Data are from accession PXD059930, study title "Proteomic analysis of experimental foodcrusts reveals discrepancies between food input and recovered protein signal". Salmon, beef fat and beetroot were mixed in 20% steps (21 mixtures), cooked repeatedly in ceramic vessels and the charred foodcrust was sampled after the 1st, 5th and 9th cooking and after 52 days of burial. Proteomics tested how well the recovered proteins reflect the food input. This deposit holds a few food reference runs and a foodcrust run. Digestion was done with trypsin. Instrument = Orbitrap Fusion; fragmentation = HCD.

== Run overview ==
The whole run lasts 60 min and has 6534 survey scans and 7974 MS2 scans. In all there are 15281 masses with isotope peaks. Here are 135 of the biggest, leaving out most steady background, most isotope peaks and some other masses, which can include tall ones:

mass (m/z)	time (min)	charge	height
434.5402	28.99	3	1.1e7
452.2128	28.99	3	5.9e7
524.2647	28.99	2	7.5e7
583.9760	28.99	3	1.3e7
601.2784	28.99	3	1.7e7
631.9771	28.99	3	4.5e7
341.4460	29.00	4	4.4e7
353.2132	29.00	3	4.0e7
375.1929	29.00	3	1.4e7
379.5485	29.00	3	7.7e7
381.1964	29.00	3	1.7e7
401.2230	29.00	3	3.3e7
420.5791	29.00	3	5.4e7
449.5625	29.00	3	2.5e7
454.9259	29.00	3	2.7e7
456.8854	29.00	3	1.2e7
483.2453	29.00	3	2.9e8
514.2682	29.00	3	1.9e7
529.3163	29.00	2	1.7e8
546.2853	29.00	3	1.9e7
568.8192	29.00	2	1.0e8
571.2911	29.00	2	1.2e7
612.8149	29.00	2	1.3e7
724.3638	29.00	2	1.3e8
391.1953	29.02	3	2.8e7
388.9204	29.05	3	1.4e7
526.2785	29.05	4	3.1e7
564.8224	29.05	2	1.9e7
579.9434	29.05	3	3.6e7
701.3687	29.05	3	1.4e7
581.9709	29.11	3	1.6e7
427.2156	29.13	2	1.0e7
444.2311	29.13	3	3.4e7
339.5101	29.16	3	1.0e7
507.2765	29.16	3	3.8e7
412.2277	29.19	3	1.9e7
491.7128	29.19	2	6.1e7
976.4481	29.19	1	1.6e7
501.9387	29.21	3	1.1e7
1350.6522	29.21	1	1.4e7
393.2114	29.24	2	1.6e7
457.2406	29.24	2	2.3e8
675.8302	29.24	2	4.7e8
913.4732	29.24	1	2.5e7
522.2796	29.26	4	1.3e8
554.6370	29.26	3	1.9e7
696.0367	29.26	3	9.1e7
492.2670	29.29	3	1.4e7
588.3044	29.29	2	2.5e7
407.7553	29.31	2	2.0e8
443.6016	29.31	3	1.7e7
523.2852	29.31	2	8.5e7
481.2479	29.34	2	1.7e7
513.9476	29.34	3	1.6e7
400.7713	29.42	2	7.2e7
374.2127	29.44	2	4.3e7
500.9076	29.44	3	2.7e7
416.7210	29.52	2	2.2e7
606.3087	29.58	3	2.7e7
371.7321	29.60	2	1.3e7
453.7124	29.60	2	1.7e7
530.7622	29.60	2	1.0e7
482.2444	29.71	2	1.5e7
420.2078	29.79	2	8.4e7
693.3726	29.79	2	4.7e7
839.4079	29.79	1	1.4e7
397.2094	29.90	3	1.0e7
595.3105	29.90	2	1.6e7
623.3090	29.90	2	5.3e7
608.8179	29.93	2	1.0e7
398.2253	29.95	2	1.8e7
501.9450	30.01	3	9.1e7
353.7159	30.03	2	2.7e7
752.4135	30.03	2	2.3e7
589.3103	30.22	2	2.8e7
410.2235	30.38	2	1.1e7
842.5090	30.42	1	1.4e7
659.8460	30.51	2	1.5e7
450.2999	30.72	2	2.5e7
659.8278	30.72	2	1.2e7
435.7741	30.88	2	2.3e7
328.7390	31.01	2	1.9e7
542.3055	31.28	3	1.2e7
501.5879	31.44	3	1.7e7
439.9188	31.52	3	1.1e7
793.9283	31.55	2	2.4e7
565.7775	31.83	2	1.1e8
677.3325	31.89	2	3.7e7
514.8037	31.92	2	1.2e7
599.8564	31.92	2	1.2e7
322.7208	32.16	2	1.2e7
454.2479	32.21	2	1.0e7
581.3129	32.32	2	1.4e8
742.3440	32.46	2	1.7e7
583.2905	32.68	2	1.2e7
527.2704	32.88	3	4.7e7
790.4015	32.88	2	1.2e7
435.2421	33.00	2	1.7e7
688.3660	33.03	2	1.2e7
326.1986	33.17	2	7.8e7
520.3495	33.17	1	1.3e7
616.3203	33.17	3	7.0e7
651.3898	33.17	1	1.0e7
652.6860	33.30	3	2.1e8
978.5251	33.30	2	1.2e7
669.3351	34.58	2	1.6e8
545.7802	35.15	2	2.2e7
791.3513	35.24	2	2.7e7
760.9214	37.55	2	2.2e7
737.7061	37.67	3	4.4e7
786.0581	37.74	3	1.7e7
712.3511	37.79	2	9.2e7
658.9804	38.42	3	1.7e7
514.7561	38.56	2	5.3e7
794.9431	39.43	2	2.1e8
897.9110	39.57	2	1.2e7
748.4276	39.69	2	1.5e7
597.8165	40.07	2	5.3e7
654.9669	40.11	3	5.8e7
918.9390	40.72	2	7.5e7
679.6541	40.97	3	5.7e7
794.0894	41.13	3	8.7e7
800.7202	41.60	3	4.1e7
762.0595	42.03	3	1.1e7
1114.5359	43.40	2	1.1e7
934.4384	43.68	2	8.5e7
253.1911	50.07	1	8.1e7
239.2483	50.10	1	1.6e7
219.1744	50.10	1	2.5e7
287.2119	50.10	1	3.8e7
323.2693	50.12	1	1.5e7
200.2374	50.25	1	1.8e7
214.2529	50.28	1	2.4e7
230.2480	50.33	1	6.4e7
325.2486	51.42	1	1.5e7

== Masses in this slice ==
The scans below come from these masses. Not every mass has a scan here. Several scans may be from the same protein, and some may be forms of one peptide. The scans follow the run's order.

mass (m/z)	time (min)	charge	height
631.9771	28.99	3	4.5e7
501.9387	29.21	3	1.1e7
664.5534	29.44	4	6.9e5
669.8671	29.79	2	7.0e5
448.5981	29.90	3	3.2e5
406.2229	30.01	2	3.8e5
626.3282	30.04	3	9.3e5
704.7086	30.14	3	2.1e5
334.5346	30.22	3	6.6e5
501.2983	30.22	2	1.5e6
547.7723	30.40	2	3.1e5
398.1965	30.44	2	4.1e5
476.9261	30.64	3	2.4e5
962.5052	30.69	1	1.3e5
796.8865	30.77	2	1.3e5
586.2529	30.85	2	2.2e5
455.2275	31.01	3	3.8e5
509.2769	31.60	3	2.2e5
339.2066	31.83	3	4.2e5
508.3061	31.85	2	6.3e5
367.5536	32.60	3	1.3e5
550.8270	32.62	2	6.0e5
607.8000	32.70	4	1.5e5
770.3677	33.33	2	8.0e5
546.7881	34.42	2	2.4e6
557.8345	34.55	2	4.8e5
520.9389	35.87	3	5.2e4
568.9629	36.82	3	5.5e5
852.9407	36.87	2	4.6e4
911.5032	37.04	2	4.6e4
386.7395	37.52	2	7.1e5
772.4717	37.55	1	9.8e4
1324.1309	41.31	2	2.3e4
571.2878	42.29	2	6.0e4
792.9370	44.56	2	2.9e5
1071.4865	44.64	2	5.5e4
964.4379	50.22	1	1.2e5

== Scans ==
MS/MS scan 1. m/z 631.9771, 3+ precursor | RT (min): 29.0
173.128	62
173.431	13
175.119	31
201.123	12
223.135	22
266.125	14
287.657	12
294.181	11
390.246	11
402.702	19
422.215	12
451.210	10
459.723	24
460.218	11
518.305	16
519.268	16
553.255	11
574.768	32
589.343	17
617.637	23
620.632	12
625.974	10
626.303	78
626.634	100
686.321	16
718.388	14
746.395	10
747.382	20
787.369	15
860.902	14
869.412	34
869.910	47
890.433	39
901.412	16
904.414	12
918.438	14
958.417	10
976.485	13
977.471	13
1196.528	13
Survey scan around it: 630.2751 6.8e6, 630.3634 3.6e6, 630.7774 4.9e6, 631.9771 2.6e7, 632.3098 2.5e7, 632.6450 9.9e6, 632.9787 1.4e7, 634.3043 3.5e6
Annotated peaks:
int SI-CO: 173.128
y1: 175.119
int SI: 201.123
y3(2+): 223.135
y4(2+): 287.657
y6(2+): 402.702
y7-NH3(2+): 451.210
y7(2+): 459.723
b4: 519.268
y9(2+): 574.768
prec-H2O(3+): 625.974
prec-NH3(3+): 626.303
prec-NH3(3+) iso1: 626.634
y5-NH3: 686.321
b6: 746.395
y6-NH3: 787.369
y14-NH3(2+): 860.902
y14(2+): 869.412
y14(2+) iso1: 869.910
y7-NH3: 901.412
y7: 918.438
b8: 976.485
Sequence: RFQSINTENTEENRR
Estimated confidence: 99%
Alternatives: none

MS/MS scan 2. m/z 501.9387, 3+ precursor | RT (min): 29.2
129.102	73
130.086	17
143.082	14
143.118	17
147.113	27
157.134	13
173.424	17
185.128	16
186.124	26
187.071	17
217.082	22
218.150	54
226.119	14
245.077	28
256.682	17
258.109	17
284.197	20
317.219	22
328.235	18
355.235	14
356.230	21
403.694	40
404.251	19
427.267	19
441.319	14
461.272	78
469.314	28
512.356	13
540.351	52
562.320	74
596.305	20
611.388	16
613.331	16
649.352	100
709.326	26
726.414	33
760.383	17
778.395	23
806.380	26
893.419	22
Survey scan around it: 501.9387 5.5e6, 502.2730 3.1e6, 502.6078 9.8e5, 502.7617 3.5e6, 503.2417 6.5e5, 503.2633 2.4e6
Annotated peaks:
y1-H2O: 129.102
y1-NH3: 130.086
int AA: 143.082
y1: 147.113
int LA-CO: 157.134
int LA: 185.128
b2: 186.124
int AD: 187.071
int ES: 217.082
y2: 218.150
b3-NH3: 226.119
int DE: 245.077
int AAD: 258.109
int GIL: 284.197
y3: 317.219
a4: 328.235
int GILA: 355.235
b4: 356.230
y4: 404.251
a5: 441.319
y5: 461.272
b5: 469.314
a6: 512.356
b6: 540.351
y6: 562.320
b7: 611.388
y7: 649.352
b8: 726.414
y8-H2O: 760.383
y8: 778.395
y9: 893.419
Sequence: GKGILAADESTGSVAK
Estimated confidence: 99%
Alternatives: none

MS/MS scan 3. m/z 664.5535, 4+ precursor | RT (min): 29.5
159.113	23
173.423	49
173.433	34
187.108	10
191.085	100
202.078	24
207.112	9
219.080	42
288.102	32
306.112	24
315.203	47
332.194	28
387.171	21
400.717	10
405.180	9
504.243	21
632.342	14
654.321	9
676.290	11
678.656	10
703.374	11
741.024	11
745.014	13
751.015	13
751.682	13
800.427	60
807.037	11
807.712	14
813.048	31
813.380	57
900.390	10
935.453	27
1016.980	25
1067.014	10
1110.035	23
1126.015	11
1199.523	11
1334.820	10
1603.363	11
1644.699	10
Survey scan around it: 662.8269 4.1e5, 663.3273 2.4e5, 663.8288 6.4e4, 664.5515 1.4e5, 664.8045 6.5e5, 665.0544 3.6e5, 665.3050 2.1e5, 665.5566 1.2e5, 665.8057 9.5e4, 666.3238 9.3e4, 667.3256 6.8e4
Annotated peaks: no ion series assigned
Sequence: no peptide assigned

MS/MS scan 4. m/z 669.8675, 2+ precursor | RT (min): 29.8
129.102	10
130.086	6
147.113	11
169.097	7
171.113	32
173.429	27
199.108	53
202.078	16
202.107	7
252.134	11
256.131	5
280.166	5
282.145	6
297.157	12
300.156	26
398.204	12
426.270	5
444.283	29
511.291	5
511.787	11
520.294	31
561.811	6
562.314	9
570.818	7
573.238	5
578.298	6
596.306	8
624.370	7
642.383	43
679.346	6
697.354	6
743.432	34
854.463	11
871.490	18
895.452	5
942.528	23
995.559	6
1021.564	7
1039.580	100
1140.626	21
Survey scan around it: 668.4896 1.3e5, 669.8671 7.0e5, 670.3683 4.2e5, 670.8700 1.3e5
Annotated peaks:
y1-H2O: 129.102
y1-NH3: 130.086
y1: 147.113
int PA: 169.097
a2: 171.113
b2: 199.108
b3-H2O: 282.145
int PAQ: 297.157
b3: 300.156
int TPAQ: 398.204
y4-H2O: 426.270
y4: 444.283
y10-H2O(2+): 511.291
y10(2+): 520.294
y11-H2O(2+): 561.811
y11(2+): 570.818
b6-H2O: 578.298
b6: 596.306
y6-H2O: 624.370
y6: 642.383
b7-H2O: 679.346
b7: 697.354
y7: 743.432
y8-NH3: 854.463
y8: 871.490
b9: 895.452
y9: 942.528
y10-H2O: 1021.564
y10: 1039.580
y11: 1140.626
Sequence: TPTPAQTPTPSLK
Estimated confidence: 99%
Alternatives: none

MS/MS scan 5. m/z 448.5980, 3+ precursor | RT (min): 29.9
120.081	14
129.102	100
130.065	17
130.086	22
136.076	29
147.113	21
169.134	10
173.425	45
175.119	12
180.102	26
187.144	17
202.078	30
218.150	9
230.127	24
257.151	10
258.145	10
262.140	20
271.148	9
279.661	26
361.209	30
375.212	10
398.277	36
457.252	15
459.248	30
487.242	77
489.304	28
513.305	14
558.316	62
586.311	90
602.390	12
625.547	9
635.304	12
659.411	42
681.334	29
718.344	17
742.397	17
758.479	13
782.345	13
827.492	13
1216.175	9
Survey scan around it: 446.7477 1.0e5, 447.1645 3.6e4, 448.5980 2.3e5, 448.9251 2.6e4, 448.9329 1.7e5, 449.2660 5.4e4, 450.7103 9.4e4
Annotated peaks:
y1-H2O: 129.102
y1-NH3: 130.086
y1: 147.113
y2: 262.140
y3: 361.209
int VGIK: 398.277
a4: 459.248
b4: 487.242
y4: 489.304
a5: 558.316
b5: 586.311
y5: 602.390
y6: 659.411
b7: 742.397
y7: 758.479
Sequence: SRGWVVGIKVDK
Estimated confidence: 99%
Alternatives: none

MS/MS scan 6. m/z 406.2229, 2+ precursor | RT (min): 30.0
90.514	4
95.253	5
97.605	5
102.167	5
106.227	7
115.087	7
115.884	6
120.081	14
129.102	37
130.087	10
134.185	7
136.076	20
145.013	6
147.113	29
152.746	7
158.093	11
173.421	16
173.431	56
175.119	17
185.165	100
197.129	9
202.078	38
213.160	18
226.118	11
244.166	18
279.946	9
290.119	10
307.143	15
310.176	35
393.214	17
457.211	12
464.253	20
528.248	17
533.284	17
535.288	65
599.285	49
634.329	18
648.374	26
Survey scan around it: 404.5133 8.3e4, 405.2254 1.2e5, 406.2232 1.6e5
Annotated peaks:
y1-H2O: 129.102
y1-NH3: 130.087
Imm-Y: 136.076
y1: 147.113
a2: 185.165
b2: 213.160
int AAM(+15.99): 290.119
y2: 310.176
y3-CH4SO: 393.214
y3: 457.211
y4-CH4SO: 464.253
y4: 528.248
y5-CH4SO: 535.288
y5: 599.285
y6-CH4SO: 648.374
Sequence: VLAAM(+15.99)YK
Estimated confidence: 99%
Alternatives: none

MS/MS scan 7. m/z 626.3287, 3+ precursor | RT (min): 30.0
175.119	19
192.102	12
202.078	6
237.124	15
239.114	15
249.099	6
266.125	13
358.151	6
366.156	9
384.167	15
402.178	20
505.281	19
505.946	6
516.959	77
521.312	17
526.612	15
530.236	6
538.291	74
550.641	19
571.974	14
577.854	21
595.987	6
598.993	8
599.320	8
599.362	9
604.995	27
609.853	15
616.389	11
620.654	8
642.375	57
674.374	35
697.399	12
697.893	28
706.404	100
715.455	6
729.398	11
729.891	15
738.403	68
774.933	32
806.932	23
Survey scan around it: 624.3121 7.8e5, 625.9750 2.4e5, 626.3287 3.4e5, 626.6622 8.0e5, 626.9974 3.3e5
Annotated peaks:
y1: 175.119
a2: 237.124
b3-H2O: 384.167
b3: 402.178
b4: 530.236
y14(3+): 538.291
y15(3+): 571.974
y11-CH4SO(2+): 577.854
y5-NH3: 599.362
prec-CH4SO(3+): 604.995
y11(2+): 609.853
y5: 616.389
prec-NH3(3+): 620.654
y12-CH4SO(2+): 642.375
y12(2+): 674.374
y13-CH4SO(2+): 706.404
y6: 715.455
y13-H2O(2+): 729.398
y13-NH3(2+): 729.891
y13(2+): 738.403
y14-CH4SO(2+): 774.933
y14(2+): 806.932
Sequence: YTHQEIAM(+15.99)ATVTALRR
Estimated confidence: 90%
Alternatives: none

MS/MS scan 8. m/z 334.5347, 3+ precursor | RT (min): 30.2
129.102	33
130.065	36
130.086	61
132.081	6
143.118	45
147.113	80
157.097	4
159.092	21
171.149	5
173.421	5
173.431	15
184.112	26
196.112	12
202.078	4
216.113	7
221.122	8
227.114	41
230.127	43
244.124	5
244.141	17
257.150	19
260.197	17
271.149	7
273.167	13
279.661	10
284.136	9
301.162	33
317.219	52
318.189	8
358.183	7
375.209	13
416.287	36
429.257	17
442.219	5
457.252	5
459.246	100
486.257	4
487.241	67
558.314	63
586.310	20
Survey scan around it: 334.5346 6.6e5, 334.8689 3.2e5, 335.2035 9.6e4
Against scan 5, this peptide measures about 342.19 Da lighter. The peaks in common include that scan's b4, b5 and y1. Moved by the same mass: scan 5's y5 to 260.197 (y2 here), y6 to 317.219 (y3 here), y7 to 416.287 (y4 here).
Annotated peaks:
y1-H2O: 129.102
y1-NH3: 130.086
y1: 147.113
int VG: 157.097
Imm-W: 159.092
b2-NH3: 227.114
b4(2+): 244.124
b2: 244.141
y2: 260.197
a3: 273.167
b3-NH3: 284.136
b3: 301.162
y3: 317.219
y4: 416.287
a4: 459.246
b4: 487.241
a5: 558.314
b5: 586.310
Sequence: SRGWVVGIK
Estimated confidence: 99%
Alternatives: none

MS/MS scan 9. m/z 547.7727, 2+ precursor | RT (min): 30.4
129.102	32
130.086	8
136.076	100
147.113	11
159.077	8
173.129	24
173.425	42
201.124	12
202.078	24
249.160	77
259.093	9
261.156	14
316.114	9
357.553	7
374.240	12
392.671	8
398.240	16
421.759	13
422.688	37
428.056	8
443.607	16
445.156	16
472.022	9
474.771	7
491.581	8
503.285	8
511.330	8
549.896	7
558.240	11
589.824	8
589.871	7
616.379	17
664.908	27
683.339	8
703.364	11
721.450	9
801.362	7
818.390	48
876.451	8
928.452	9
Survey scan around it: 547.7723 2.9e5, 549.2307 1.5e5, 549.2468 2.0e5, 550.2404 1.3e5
Annotated peaks:
y1-H2O: 129.102
y1-NH3: 130.086
Imm-Y: 136.076
y1: 147.113
a2: 249.160
int EE: 259.093
y2: 261.156
int DAE: 316.114
y3: 374.240
int DAEE: 445.156
y4: 503.285
y6: 703.364
y7-NH3: 801.362
y7: 818.390
Sequence: YIDAEELNK
Estimated confidence: 95%
Alternatives: none

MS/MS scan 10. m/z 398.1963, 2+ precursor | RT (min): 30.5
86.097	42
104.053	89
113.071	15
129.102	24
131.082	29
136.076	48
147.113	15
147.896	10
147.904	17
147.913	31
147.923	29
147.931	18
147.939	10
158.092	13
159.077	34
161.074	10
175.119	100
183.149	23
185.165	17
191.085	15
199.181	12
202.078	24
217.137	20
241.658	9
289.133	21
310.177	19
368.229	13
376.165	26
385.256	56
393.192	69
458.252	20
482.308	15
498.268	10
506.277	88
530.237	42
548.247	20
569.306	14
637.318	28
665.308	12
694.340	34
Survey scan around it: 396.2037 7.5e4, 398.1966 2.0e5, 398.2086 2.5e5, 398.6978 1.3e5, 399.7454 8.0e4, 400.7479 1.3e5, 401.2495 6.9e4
Annotated peaks:
Imm-L/I: 86.097
Imm-M: 104.053
a2: 131.082
y1-NH3: 158.092
b2: 159.077
y1: 175.119
y2-NH3: 289.133
y3-NH3: 376.165
y3: 393.192
y4: 506.277
y5: 637.318
y6: 694.340
Sequence: TGMLSMR
Estimated confidence: 99%
Alternatives: none

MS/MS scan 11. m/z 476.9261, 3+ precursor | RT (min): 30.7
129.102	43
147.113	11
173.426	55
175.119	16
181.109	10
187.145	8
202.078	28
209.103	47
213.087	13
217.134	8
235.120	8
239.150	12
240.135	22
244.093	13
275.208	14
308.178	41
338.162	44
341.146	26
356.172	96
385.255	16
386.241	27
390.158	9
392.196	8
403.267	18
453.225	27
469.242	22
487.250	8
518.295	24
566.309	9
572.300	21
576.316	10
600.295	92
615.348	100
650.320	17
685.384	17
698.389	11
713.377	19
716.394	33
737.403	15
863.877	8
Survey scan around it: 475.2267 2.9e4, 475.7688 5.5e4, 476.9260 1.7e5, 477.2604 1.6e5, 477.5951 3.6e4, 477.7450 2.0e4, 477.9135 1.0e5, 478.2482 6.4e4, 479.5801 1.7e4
Annotated peaks:
y1-H2O: 129.102
y1: 147.113
a2: 181.109
b2: 209.103
int PD: 213.087
int DQ: 244.093
y2: 275.208
y5(2+): 308.178
b3-H2O: 338.162
int PDQ: 341.146
b3: 356.172
y3-H2O: 385.255
y3-NH3: 386.241
int FPF: 392.196
y3: 403.267
b4: 453.225
int PDQK: 469.242
y4: 518.295
a5: 572.300
b5: 600.295
y5: 615.348
a6: 685.384
y6-H2O: 698.389
b6: 713.377
y6: 716.394
Sequence: HAFPFLTPDQKK
Estimated confidence: 99%
Alternatives: none

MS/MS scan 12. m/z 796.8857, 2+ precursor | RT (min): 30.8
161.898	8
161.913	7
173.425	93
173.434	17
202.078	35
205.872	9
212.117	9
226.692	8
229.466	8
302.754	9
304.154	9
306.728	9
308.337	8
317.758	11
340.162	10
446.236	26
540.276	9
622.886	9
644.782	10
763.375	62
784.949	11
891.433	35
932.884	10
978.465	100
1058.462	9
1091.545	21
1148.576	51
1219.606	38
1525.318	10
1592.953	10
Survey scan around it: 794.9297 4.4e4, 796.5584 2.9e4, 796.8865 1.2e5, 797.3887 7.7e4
Annotated peaks:
y4: 446.236
y7: 763.375
y9: 891.433
y10: 978.465
y11: 1091.545
y12: 1148.576
y13: 1219.606
Sequence: GSTGAAGISGAP(+15.99)GFP(+15.99)GTR
Estimated confidence: 40%
Alternatives: none

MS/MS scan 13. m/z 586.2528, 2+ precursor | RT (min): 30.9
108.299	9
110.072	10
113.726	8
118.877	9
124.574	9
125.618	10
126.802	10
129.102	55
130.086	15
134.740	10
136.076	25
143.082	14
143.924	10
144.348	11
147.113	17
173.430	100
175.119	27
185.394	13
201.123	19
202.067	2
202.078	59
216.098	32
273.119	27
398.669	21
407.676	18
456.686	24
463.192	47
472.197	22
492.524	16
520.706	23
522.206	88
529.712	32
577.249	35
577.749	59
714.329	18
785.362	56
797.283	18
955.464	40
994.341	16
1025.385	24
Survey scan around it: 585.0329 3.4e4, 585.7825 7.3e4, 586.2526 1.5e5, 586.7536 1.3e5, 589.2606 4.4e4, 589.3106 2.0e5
Annotated peaks: no ion series assigned
Sequence: no confident match

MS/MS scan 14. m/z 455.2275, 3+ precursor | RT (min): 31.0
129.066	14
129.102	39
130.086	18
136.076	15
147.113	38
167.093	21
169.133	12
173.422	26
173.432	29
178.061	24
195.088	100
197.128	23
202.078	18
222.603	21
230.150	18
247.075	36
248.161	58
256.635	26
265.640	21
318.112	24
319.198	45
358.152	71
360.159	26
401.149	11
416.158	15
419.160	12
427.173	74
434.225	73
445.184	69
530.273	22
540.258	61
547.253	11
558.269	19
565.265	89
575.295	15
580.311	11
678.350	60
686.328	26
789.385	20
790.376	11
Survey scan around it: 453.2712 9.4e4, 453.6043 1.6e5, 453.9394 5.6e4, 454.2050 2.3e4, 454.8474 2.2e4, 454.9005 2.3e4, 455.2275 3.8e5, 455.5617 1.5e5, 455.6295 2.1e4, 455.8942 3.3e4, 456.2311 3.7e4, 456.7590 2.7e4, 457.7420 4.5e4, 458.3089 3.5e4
Annotated peaks:
y1-H2O: 129.102
y1-NH3: 130.086
Imm-Y: 136.076
y1: 147.113
a2: 167.093
b2: 195.088
y2-H2O: 230.150
int MD: 247.075
y2: 248.161
int MDA: 318.112
y3: 319.198
b3: 358.152
int IMD: 360.159
int MDAT: 419.160
b4-H2O: 427.173
y4: 434.225
b4: 445.184
a5: 530.273
b5-H2O: 540.258
y5-H2O: 547.253
b5: 558.269
y5: 565.265
y6: 678.350
b6: 686.328
y7-NH3: 789.385
Sequence: GHYSIQIMDATK
Estimated confidence: 99%
Alternatives: none

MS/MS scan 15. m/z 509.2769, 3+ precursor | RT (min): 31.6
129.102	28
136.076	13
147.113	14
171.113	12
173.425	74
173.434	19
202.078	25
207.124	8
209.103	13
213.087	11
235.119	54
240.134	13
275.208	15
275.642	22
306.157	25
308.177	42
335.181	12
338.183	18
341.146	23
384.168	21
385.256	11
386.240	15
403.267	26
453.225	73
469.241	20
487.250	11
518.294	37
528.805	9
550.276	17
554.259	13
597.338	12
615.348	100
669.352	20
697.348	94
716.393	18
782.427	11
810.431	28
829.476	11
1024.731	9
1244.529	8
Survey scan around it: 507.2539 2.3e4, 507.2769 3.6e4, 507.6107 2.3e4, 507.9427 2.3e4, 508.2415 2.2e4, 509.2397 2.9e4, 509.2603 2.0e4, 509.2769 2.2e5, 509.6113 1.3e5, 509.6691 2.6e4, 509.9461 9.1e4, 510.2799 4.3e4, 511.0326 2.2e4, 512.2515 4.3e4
Against scan 11, this peptide measures about 97.05 Da heavier. The peaks in common include scan 11's y1, y2, y3, y4, y5, y5(2+) and y6. Shifted by that mass: scan 11's b2 to 306.157 (b3 here), b3 to 453.225 (b4 here), b4 to 550.276 (b5 here), b5 to 697.348 (b6 here), b6 to 810.431 (b7 here).
Annotated peaks:
y1-H2O: 129.102
y1: 147.113
a2: 207.124
int HA: 209.103
int PD: 213.087
b2: 235.119
y2: 275.208
b5(2+): 275.642
b3: 306.157
y5(2+): 308.177
int PDQ: 341.146
y3-H2O: 385.256
y3-NH3: 386.240
y3: 403.267
b4: 453.225
int PDQK: 469.241
y4: 518.294
b5: 550.276
y5-H2O: 597.338
y5: 615.348
a6: 669.352
b6: 697.348
y6: 716.393
b7: 810.431
y7: 829.476
Sequence: PHAFPFLTPDQKK
Estimated confidence: 99%
Alternatives: none

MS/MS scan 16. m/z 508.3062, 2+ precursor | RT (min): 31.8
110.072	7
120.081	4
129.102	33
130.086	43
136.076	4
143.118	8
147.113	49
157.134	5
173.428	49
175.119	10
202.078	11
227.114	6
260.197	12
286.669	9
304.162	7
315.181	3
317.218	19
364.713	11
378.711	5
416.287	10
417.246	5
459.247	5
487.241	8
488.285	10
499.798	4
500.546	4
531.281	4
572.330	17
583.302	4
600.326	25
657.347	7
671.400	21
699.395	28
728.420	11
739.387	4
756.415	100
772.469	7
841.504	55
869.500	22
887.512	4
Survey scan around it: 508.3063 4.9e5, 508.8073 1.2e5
Annotated peaks:
y1-H2O: 129.102
y1-NH3: 130.086
y1: 147.113
b2-NH3: 227.114
y2: 260.197
y3: 317.218
b7(2+): 378.711
y4: 416.287
a4: 459.247
b4: 487.241
prec-NH3(2+): 499.798
a5: 572.330
b5-NH3: 583.302
b5: 600.326
a6: 671.400
b6: 699.395
a7: 728.420
b7-NH3: 739.387
b7: 756.415
y7: 772.469
a8: 841.504
b8: 869.500
Sequence: SRGWLVGIK
Estimated confidence: 99%
Alternatives: none

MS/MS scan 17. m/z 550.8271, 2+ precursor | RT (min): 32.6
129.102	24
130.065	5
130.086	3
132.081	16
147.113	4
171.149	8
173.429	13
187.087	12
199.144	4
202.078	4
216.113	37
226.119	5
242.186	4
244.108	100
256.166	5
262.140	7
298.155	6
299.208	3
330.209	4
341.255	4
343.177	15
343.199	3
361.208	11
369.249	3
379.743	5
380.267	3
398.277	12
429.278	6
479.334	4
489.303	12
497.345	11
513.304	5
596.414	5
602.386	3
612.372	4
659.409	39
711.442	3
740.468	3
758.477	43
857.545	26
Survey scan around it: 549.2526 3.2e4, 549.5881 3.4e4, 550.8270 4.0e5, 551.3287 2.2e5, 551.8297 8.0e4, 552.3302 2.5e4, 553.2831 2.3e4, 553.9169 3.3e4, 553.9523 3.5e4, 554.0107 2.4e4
Compared with scan 5, the neutral mass is about 243.13 Da lighter. Recurring here: that scan's y1, y2, y3, y4, y5, y6 and y7. Shifted by that mass: scan 5's b4 to 244.108 (b2 here), b5 to 343.177 (b3 here).
Annotated peaks:
y1-H2O: 129.102
y1-NH3: 130.086
y1: 147.113
int VV-CO: 171.149
int VV: 199.144
a2: 216.113
int IK: 242.186
b2: 244.108
int VVG: 256.166
y2: 262.140
int GIK: 299.208
y6(2+): 330.209
int IKV: 341.255
b3: 343.177
y3-H2O: 343.199
y3: 361.208
int VVGI: 369.249
y7(2+): 379.743
int VGIK: 398.277
y8(2+): 429.278
y4: 489.303
y5: 602.386
y6: 659.409
y7-H2O: 740.468
y7: 758.477
y8: 857.545
Sequence: GWVVGIKVDK
Estimated confidence: 99%
Alternatives: none

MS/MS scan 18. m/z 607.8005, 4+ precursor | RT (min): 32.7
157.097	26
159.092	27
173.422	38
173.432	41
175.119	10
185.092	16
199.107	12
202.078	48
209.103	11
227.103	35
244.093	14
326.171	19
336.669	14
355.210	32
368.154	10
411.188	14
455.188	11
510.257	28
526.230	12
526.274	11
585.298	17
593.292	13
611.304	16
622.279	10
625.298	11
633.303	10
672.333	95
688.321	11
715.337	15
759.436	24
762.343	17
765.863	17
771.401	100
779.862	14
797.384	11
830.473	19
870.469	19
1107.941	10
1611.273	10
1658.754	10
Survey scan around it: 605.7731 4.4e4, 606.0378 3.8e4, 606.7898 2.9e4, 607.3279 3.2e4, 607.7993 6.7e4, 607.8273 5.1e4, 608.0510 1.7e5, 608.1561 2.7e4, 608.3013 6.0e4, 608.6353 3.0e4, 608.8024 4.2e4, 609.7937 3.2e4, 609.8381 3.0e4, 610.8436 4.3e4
Annotated peaks:
a2: 157.097
Imm-W: 159.092
b2: 185.092
int PE-CO: 199.107
int HA: 209.103
int PE: 227.103
int NE: 244.093
int PEV: 326.171
y6(2+): 336.669
y3: 355.210
int TEH: 368.154
b4: 411.188
int STEH: 455.188
b5: 510.257
y5: 585.298
b6-H2O: 593.292
b6: 611.304
y6: 672.333
b12(2+): 715.337
y7: 771.401
b13(2+): 779.862
b7: 797.384
y8: 870.469
Sequence: PSPEVTWFKNENEVVSTEHAK
Estimated confidence: 99%
Alternatives: none

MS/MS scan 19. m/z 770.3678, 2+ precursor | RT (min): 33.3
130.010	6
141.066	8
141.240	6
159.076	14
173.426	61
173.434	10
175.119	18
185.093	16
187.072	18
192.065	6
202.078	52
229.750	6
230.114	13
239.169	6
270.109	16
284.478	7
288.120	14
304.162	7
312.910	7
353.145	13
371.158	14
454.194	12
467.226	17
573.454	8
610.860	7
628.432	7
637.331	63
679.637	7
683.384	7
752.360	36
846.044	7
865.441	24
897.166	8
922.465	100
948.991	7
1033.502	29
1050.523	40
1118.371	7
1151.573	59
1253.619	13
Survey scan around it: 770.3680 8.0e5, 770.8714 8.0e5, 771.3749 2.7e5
Annotated peaks:
a2: 159.076
y1: 175.119
b2: 187.072
int TQ: 230.114
b3-H2O: 270.109
b3: 288.120
y2: 304.162
b4-H2O: 371.158
y3: 467.226
y5: 637.331
y6: 752.360
y7: 865.441
y8: 922.465
y9-NH3: 1033.502
y9: 1050.523
y10: 1151.573
Sequence: GETTTQGLDGLYER
Estimated confidence: 99%
Alternatives: none

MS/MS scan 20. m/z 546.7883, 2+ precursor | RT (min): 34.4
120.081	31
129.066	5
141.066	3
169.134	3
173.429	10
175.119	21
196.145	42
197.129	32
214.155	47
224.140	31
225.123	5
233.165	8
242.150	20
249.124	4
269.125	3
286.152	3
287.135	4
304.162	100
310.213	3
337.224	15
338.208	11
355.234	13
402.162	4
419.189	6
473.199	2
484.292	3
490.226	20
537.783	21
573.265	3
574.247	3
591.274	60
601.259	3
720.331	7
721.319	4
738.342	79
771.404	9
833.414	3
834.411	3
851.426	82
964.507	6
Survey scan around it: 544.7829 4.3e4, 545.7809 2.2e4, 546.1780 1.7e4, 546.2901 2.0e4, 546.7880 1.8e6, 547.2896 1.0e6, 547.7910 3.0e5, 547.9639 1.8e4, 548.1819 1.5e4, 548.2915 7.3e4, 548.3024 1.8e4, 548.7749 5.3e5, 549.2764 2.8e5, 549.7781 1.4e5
Annotated peaks:
Imm-F: 120.081
y1: 175.119
a2: 214.155
b2-H2O: 224.140
b2-NH3: 225.123
b2: 242.150
int FT: 249.124
y2-H2O: 286.152
y2-NH3: 287.135
y2: 304.162
b3-H2O: 337.224
b3-NH3: 338.208
b3: 355.234
y3-NH3: 402.162
y3: 419.189
y4-NH3: 473.199
b4-H2O: 484.292
y4: 490.226
prec-H2O(2+): 537.783
y5-H2O: 573.265
y5-NH3: 574.247
y5: 591.274
y6-H2O: 720.331
y6-NH3: 721.319
y6: 738.342
b7-H2O: 771.404
y7-H2O: 833.414
y7-H2O iso1: 834.411
y7: 851.426
y8: 964.507
Sequence: QLLFTADER
Estimated confidence: 99%
Alternatives: none

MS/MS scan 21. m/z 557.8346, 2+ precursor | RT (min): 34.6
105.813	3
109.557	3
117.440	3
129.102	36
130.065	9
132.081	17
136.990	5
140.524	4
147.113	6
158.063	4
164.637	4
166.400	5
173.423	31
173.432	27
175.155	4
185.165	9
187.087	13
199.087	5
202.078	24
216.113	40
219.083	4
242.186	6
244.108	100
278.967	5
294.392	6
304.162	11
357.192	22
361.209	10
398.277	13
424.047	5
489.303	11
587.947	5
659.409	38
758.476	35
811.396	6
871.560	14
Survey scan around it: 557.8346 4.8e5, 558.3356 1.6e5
Annotated peaks:
y1-H2O: 129.102
y1: 147.113
a2: 216.113
int IK: 242.186
b2: 244.108
b3: 357.192
y3: 361.209
int VGIK: 398.277
y4: 489.303
y6: 659.409
y7: 758.476
y8: 871.560
Sequence: GWLVGIKVDK
Estimated confidence: 99%
Alternatives: none

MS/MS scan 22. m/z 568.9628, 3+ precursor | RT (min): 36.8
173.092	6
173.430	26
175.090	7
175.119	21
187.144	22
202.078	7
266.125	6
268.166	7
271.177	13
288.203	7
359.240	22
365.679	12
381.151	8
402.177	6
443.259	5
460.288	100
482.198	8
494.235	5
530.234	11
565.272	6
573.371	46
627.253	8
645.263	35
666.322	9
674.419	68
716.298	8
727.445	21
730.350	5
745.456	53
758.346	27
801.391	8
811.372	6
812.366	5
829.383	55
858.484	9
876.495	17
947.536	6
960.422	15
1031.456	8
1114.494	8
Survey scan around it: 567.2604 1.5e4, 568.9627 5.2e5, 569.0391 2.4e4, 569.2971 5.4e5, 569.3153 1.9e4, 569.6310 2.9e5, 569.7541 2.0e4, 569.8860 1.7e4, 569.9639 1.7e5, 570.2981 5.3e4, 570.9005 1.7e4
Annotated peaks:
int AT: 173.092
y1: 175.119
int HQ: 266.125
y2-NH3: 271.177
y2: 288.203
y3: 359.240
int HQD: 381.151
b3: 402.177
y4-NH3: 443.259
y4: 460.288
int THQD: 482.198
int HQDI: 494.235
b4: 530.234
y5: 573.371
b5-H2O: 627.253
b5: 645.263
y6: 674.419
y7-H2O: 727.445
a6: 730.350
y7: 745.456
b6: 758.346
a7: 801.391
b7-H2O: 811.372
b7: 829.383
y8-H2O: 858.484
y8: 876.495
y9: 947.536
b8: 960.422
b9: 1031.456
b10-H2O: 1114.494
Sequence: YTHQDIAMATITALR
Estimated confidence: 99%
Alternatives: none

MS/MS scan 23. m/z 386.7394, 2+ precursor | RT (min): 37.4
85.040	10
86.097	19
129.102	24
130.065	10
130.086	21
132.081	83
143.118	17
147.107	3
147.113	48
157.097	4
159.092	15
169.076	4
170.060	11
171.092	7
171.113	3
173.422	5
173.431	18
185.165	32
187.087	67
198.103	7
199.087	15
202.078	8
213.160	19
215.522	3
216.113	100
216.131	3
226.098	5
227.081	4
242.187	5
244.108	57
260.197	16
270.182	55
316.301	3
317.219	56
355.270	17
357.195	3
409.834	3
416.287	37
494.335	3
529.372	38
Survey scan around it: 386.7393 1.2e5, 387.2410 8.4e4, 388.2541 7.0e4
Against scan 16, this peptide measures about 243.13 Da lighter. Shared peaks include that scan's y1, y2, y3 and y4. Moved by the same mass: that scan's b4 to 244.108 (b2 here), b5 to 357.195 (b3 here).
Annotated peaks:
Imm-L/I: 86.097
y1-H2O: 129.102
y1-NH3: 130.086
int GI-CO: 143.118
y1: 147.113
int VG: 157.097
Imm-W: 159.092
int GI: 171.113
int LV-CO: 185.165
int LV: 213.160
a2: 216.113
b2-H2O: 226.098
y2-H2O: 242.187
b2: 244.108
y2: 260.197
int LVG: 270.182
y3: 317.219
b3: 357.195
y4: 416.287
y5: 529.372
Sequence: GWLVGIK
Estimated confidence: 95%
Alternatives: none

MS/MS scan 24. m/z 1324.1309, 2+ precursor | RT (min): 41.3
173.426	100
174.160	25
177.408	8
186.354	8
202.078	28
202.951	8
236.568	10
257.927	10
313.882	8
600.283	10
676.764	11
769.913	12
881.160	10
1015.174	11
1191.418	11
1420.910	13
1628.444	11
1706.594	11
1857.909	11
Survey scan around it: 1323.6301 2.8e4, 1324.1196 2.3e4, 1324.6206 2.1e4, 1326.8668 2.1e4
Annotated peaks: no ion series assigned
Sequence: no reliable match

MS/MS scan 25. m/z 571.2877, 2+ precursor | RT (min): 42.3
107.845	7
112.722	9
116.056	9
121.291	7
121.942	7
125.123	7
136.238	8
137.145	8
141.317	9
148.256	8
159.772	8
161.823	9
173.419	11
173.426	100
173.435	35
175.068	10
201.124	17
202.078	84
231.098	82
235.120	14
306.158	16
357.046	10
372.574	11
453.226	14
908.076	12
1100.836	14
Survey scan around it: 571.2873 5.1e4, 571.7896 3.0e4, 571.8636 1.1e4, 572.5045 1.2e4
Against scan 15, the neutral mass is about 384.25 Da lighter. Shared peaks include that scan's b2, b3 and b4. Shifted by that mass: that scan's y5 to 231.098 (y2 here).
Annotated peaks:
y2: 231.098
b2: 235.120
b3: 306.158
b4: 453.226
Sequence: PHAFPFLTPD
Estimated confidence: 75%
Alternatives: none

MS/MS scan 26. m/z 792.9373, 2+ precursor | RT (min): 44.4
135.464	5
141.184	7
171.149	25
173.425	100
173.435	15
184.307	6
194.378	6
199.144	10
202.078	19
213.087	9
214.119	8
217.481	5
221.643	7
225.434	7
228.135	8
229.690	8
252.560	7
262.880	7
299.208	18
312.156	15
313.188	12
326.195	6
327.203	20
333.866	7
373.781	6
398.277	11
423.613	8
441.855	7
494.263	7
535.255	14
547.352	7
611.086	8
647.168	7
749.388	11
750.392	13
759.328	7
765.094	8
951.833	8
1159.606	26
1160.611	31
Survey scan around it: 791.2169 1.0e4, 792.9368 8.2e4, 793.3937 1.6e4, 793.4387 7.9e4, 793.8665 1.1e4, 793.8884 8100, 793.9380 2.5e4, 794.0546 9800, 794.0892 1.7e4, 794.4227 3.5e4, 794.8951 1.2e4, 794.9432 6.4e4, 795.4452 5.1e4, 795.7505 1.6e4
Annotated peaks:
a2: 171.149
b2: 199.144
b4: 313.188
y4: 535.255
y6: 749.388
y10: 1159.606
y10 iso1: 1160.611
Sequence: VVGGLPDVVTIMEQK
Estimated confidence: 90%
Alternatives: none

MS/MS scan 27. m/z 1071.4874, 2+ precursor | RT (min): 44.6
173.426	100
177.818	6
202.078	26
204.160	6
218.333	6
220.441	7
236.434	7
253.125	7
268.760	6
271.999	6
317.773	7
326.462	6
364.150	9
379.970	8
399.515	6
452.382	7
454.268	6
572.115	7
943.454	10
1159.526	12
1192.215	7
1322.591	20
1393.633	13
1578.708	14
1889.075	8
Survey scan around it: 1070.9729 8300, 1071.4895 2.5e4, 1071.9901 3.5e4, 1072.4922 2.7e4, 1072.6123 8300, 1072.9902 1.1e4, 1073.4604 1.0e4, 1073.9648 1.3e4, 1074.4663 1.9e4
Annotated peaks:
b3: 364.150
y7: 943.454
y9: 1159.526
y10: 1322.591
y11: 1393.633
y13: 1578.708
Sequence: TFDLSGQAYTDAYEEYLR
Estimated confidence: 90%
Alternatives: none

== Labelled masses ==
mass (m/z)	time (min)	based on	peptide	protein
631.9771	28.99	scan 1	RFQSINTENTEENRR	Fructose-bisphosphate aldolase A (B5DGM7)
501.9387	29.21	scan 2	GKGILAADESTGSVAK	Fructose-bisphosphate aldolase A (B5DGM7)
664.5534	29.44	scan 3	unlabelled	-
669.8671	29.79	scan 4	TPTPAQTPTPSLK	Myomesin-2 isoform X1 (A0A1S3L6A0)
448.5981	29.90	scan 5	SRGWVVGIKVDK	Fructose-bisphosphate aldolase A (B5DGM7)
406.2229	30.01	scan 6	VLAAM(+15.99)YK	Fructose-bisphosphate aldolase A (B5DGM7)
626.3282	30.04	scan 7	YTHQEIAM(+15.99)ATVTALRR	Fructose-bisphosphate aldolase A (B5DGM7)
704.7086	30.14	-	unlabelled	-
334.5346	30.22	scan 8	SRGWVVGIK	Fructose-bisphosphate aldolase A (B5DGM7)
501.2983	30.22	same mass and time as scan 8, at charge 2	SRGWVVGIK	Fructose-bisphosphate aldolase A (B5DGM7)
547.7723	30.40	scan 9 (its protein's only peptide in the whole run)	YIDAEELNK	Heat shock protein 90-alpha 3 (U5KQ14) (rests on one peptide)
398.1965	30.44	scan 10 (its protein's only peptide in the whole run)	TGMLSMR	Very-long-chain (3R)-3-hydroxyacyl-CoA dehydratase (A0A1S3NCV1) (rests on one peptide)
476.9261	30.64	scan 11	HAFPFLTPDQKK	Fructose-bisphosphate aldolase A (B5DGM7)
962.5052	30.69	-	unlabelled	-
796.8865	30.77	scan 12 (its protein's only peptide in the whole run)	GSTGAAGISGAP(+15.99)GFP(+15.99)GTR (only a guess)	col1a1b, if the peptide is right (rests on one peptide)
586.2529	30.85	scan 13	unlabelled	-
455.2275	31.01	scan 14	GHYSIQIMDATK	Myomesin-2 isoform X1 (A0A1S3L6A0)
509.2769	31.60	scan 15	PHAFPFLTPDQKK	Fructose-bisphosphate aldolase A (B5DGM7)
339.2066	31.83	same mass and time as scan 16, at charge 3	SRGWLVGIK	a variant or close relative of Fructose-bisphosphate aldolase A (B5DGM7)
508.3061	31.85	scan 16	SRGWLVGIK	a variant or close relative of Fructose-bisphosphate aldolase A (B5DGM7)
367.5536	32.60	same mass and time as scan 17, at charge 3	GWVVGIKVDK	Fructose-bisphosphate aldolase A (B5DGM7)
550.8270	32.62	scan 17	GWVVGIKVDK	Fructose-bisphosphate aldolase A (B5DGM7)
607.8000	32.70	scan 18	PSPEVTWFKNENEVVSTEHAK	Myomesin-2 isoform X1 (A0A1S3L6A0)
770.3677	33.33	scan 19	GETTTQGLDGLYER	Fructose-bisphosphate aldolase A (B5DGM7)
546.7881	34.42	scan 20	QLLFTADER	a variant or close relative of Fructose-bisphosphate aldolase A (B5DGM7)
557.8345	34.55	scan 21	GWLVGIKVDK	a variant or close relative of Fructose-bisphosphate aldolase A (B5DGM7)
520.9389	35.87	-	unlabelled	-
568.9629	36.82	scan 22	YTHQDIAMATITALR	a variant or close relative of Fructose-bisphosphate aldolase A (B5DGM7)
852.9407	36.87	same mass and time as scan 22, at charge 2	YTHQDIAMATITALR	a variant or close relative of Fructose-bisphosphate aldolase A (B5DGM7)
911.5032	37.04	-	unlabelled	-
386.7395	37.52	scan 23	GWLVGIK	a variant or close relative of Fructose-bisphosphate aldolase A (B5DGM7)
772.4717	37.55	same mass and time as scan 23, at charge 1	GWLVGIK	a variant or close relative of Fructose-bisphosphate aldolase A (B5DGM7)
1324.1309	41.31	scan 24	unlabelled	-
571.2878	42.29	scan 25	PHAFPFLTPD (uncertain)	Fructose-bisphosphate aldolase A (B5DGM7), if the peptide is right
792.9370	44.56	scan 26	VVGGLPDVVTIMEQK	Myomesin-2 isoform X1 (A0A1S3L6A0)
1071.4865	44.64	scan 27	TFDLSGQAYTDAYEEYLR	Myomesin-2 isoform X1 (A0A1S3L6A0)
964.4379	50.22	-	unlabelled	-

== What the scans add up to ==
- Scans 1, 2, 5, 6, 7, 8, 11, 15, 16, 17, 19, 20, 21, 22 and 23: 15 peptides of Fructose-bisphosphate aldolase A (B5DGM7, Salmo salar) or of its close relatives. Scan 25 may belong here too.
- Scans 4, 14, 18, 26 and 27: 5 peptides of Myomesin-2 isoform X1 (LOC100194684, A0A1S3L6A0, Salmo salar). These scans cover residues 1274-1285, 1290-1307, 1321-1335, 1347-1367 and 1440-1452 of its 1502 residues.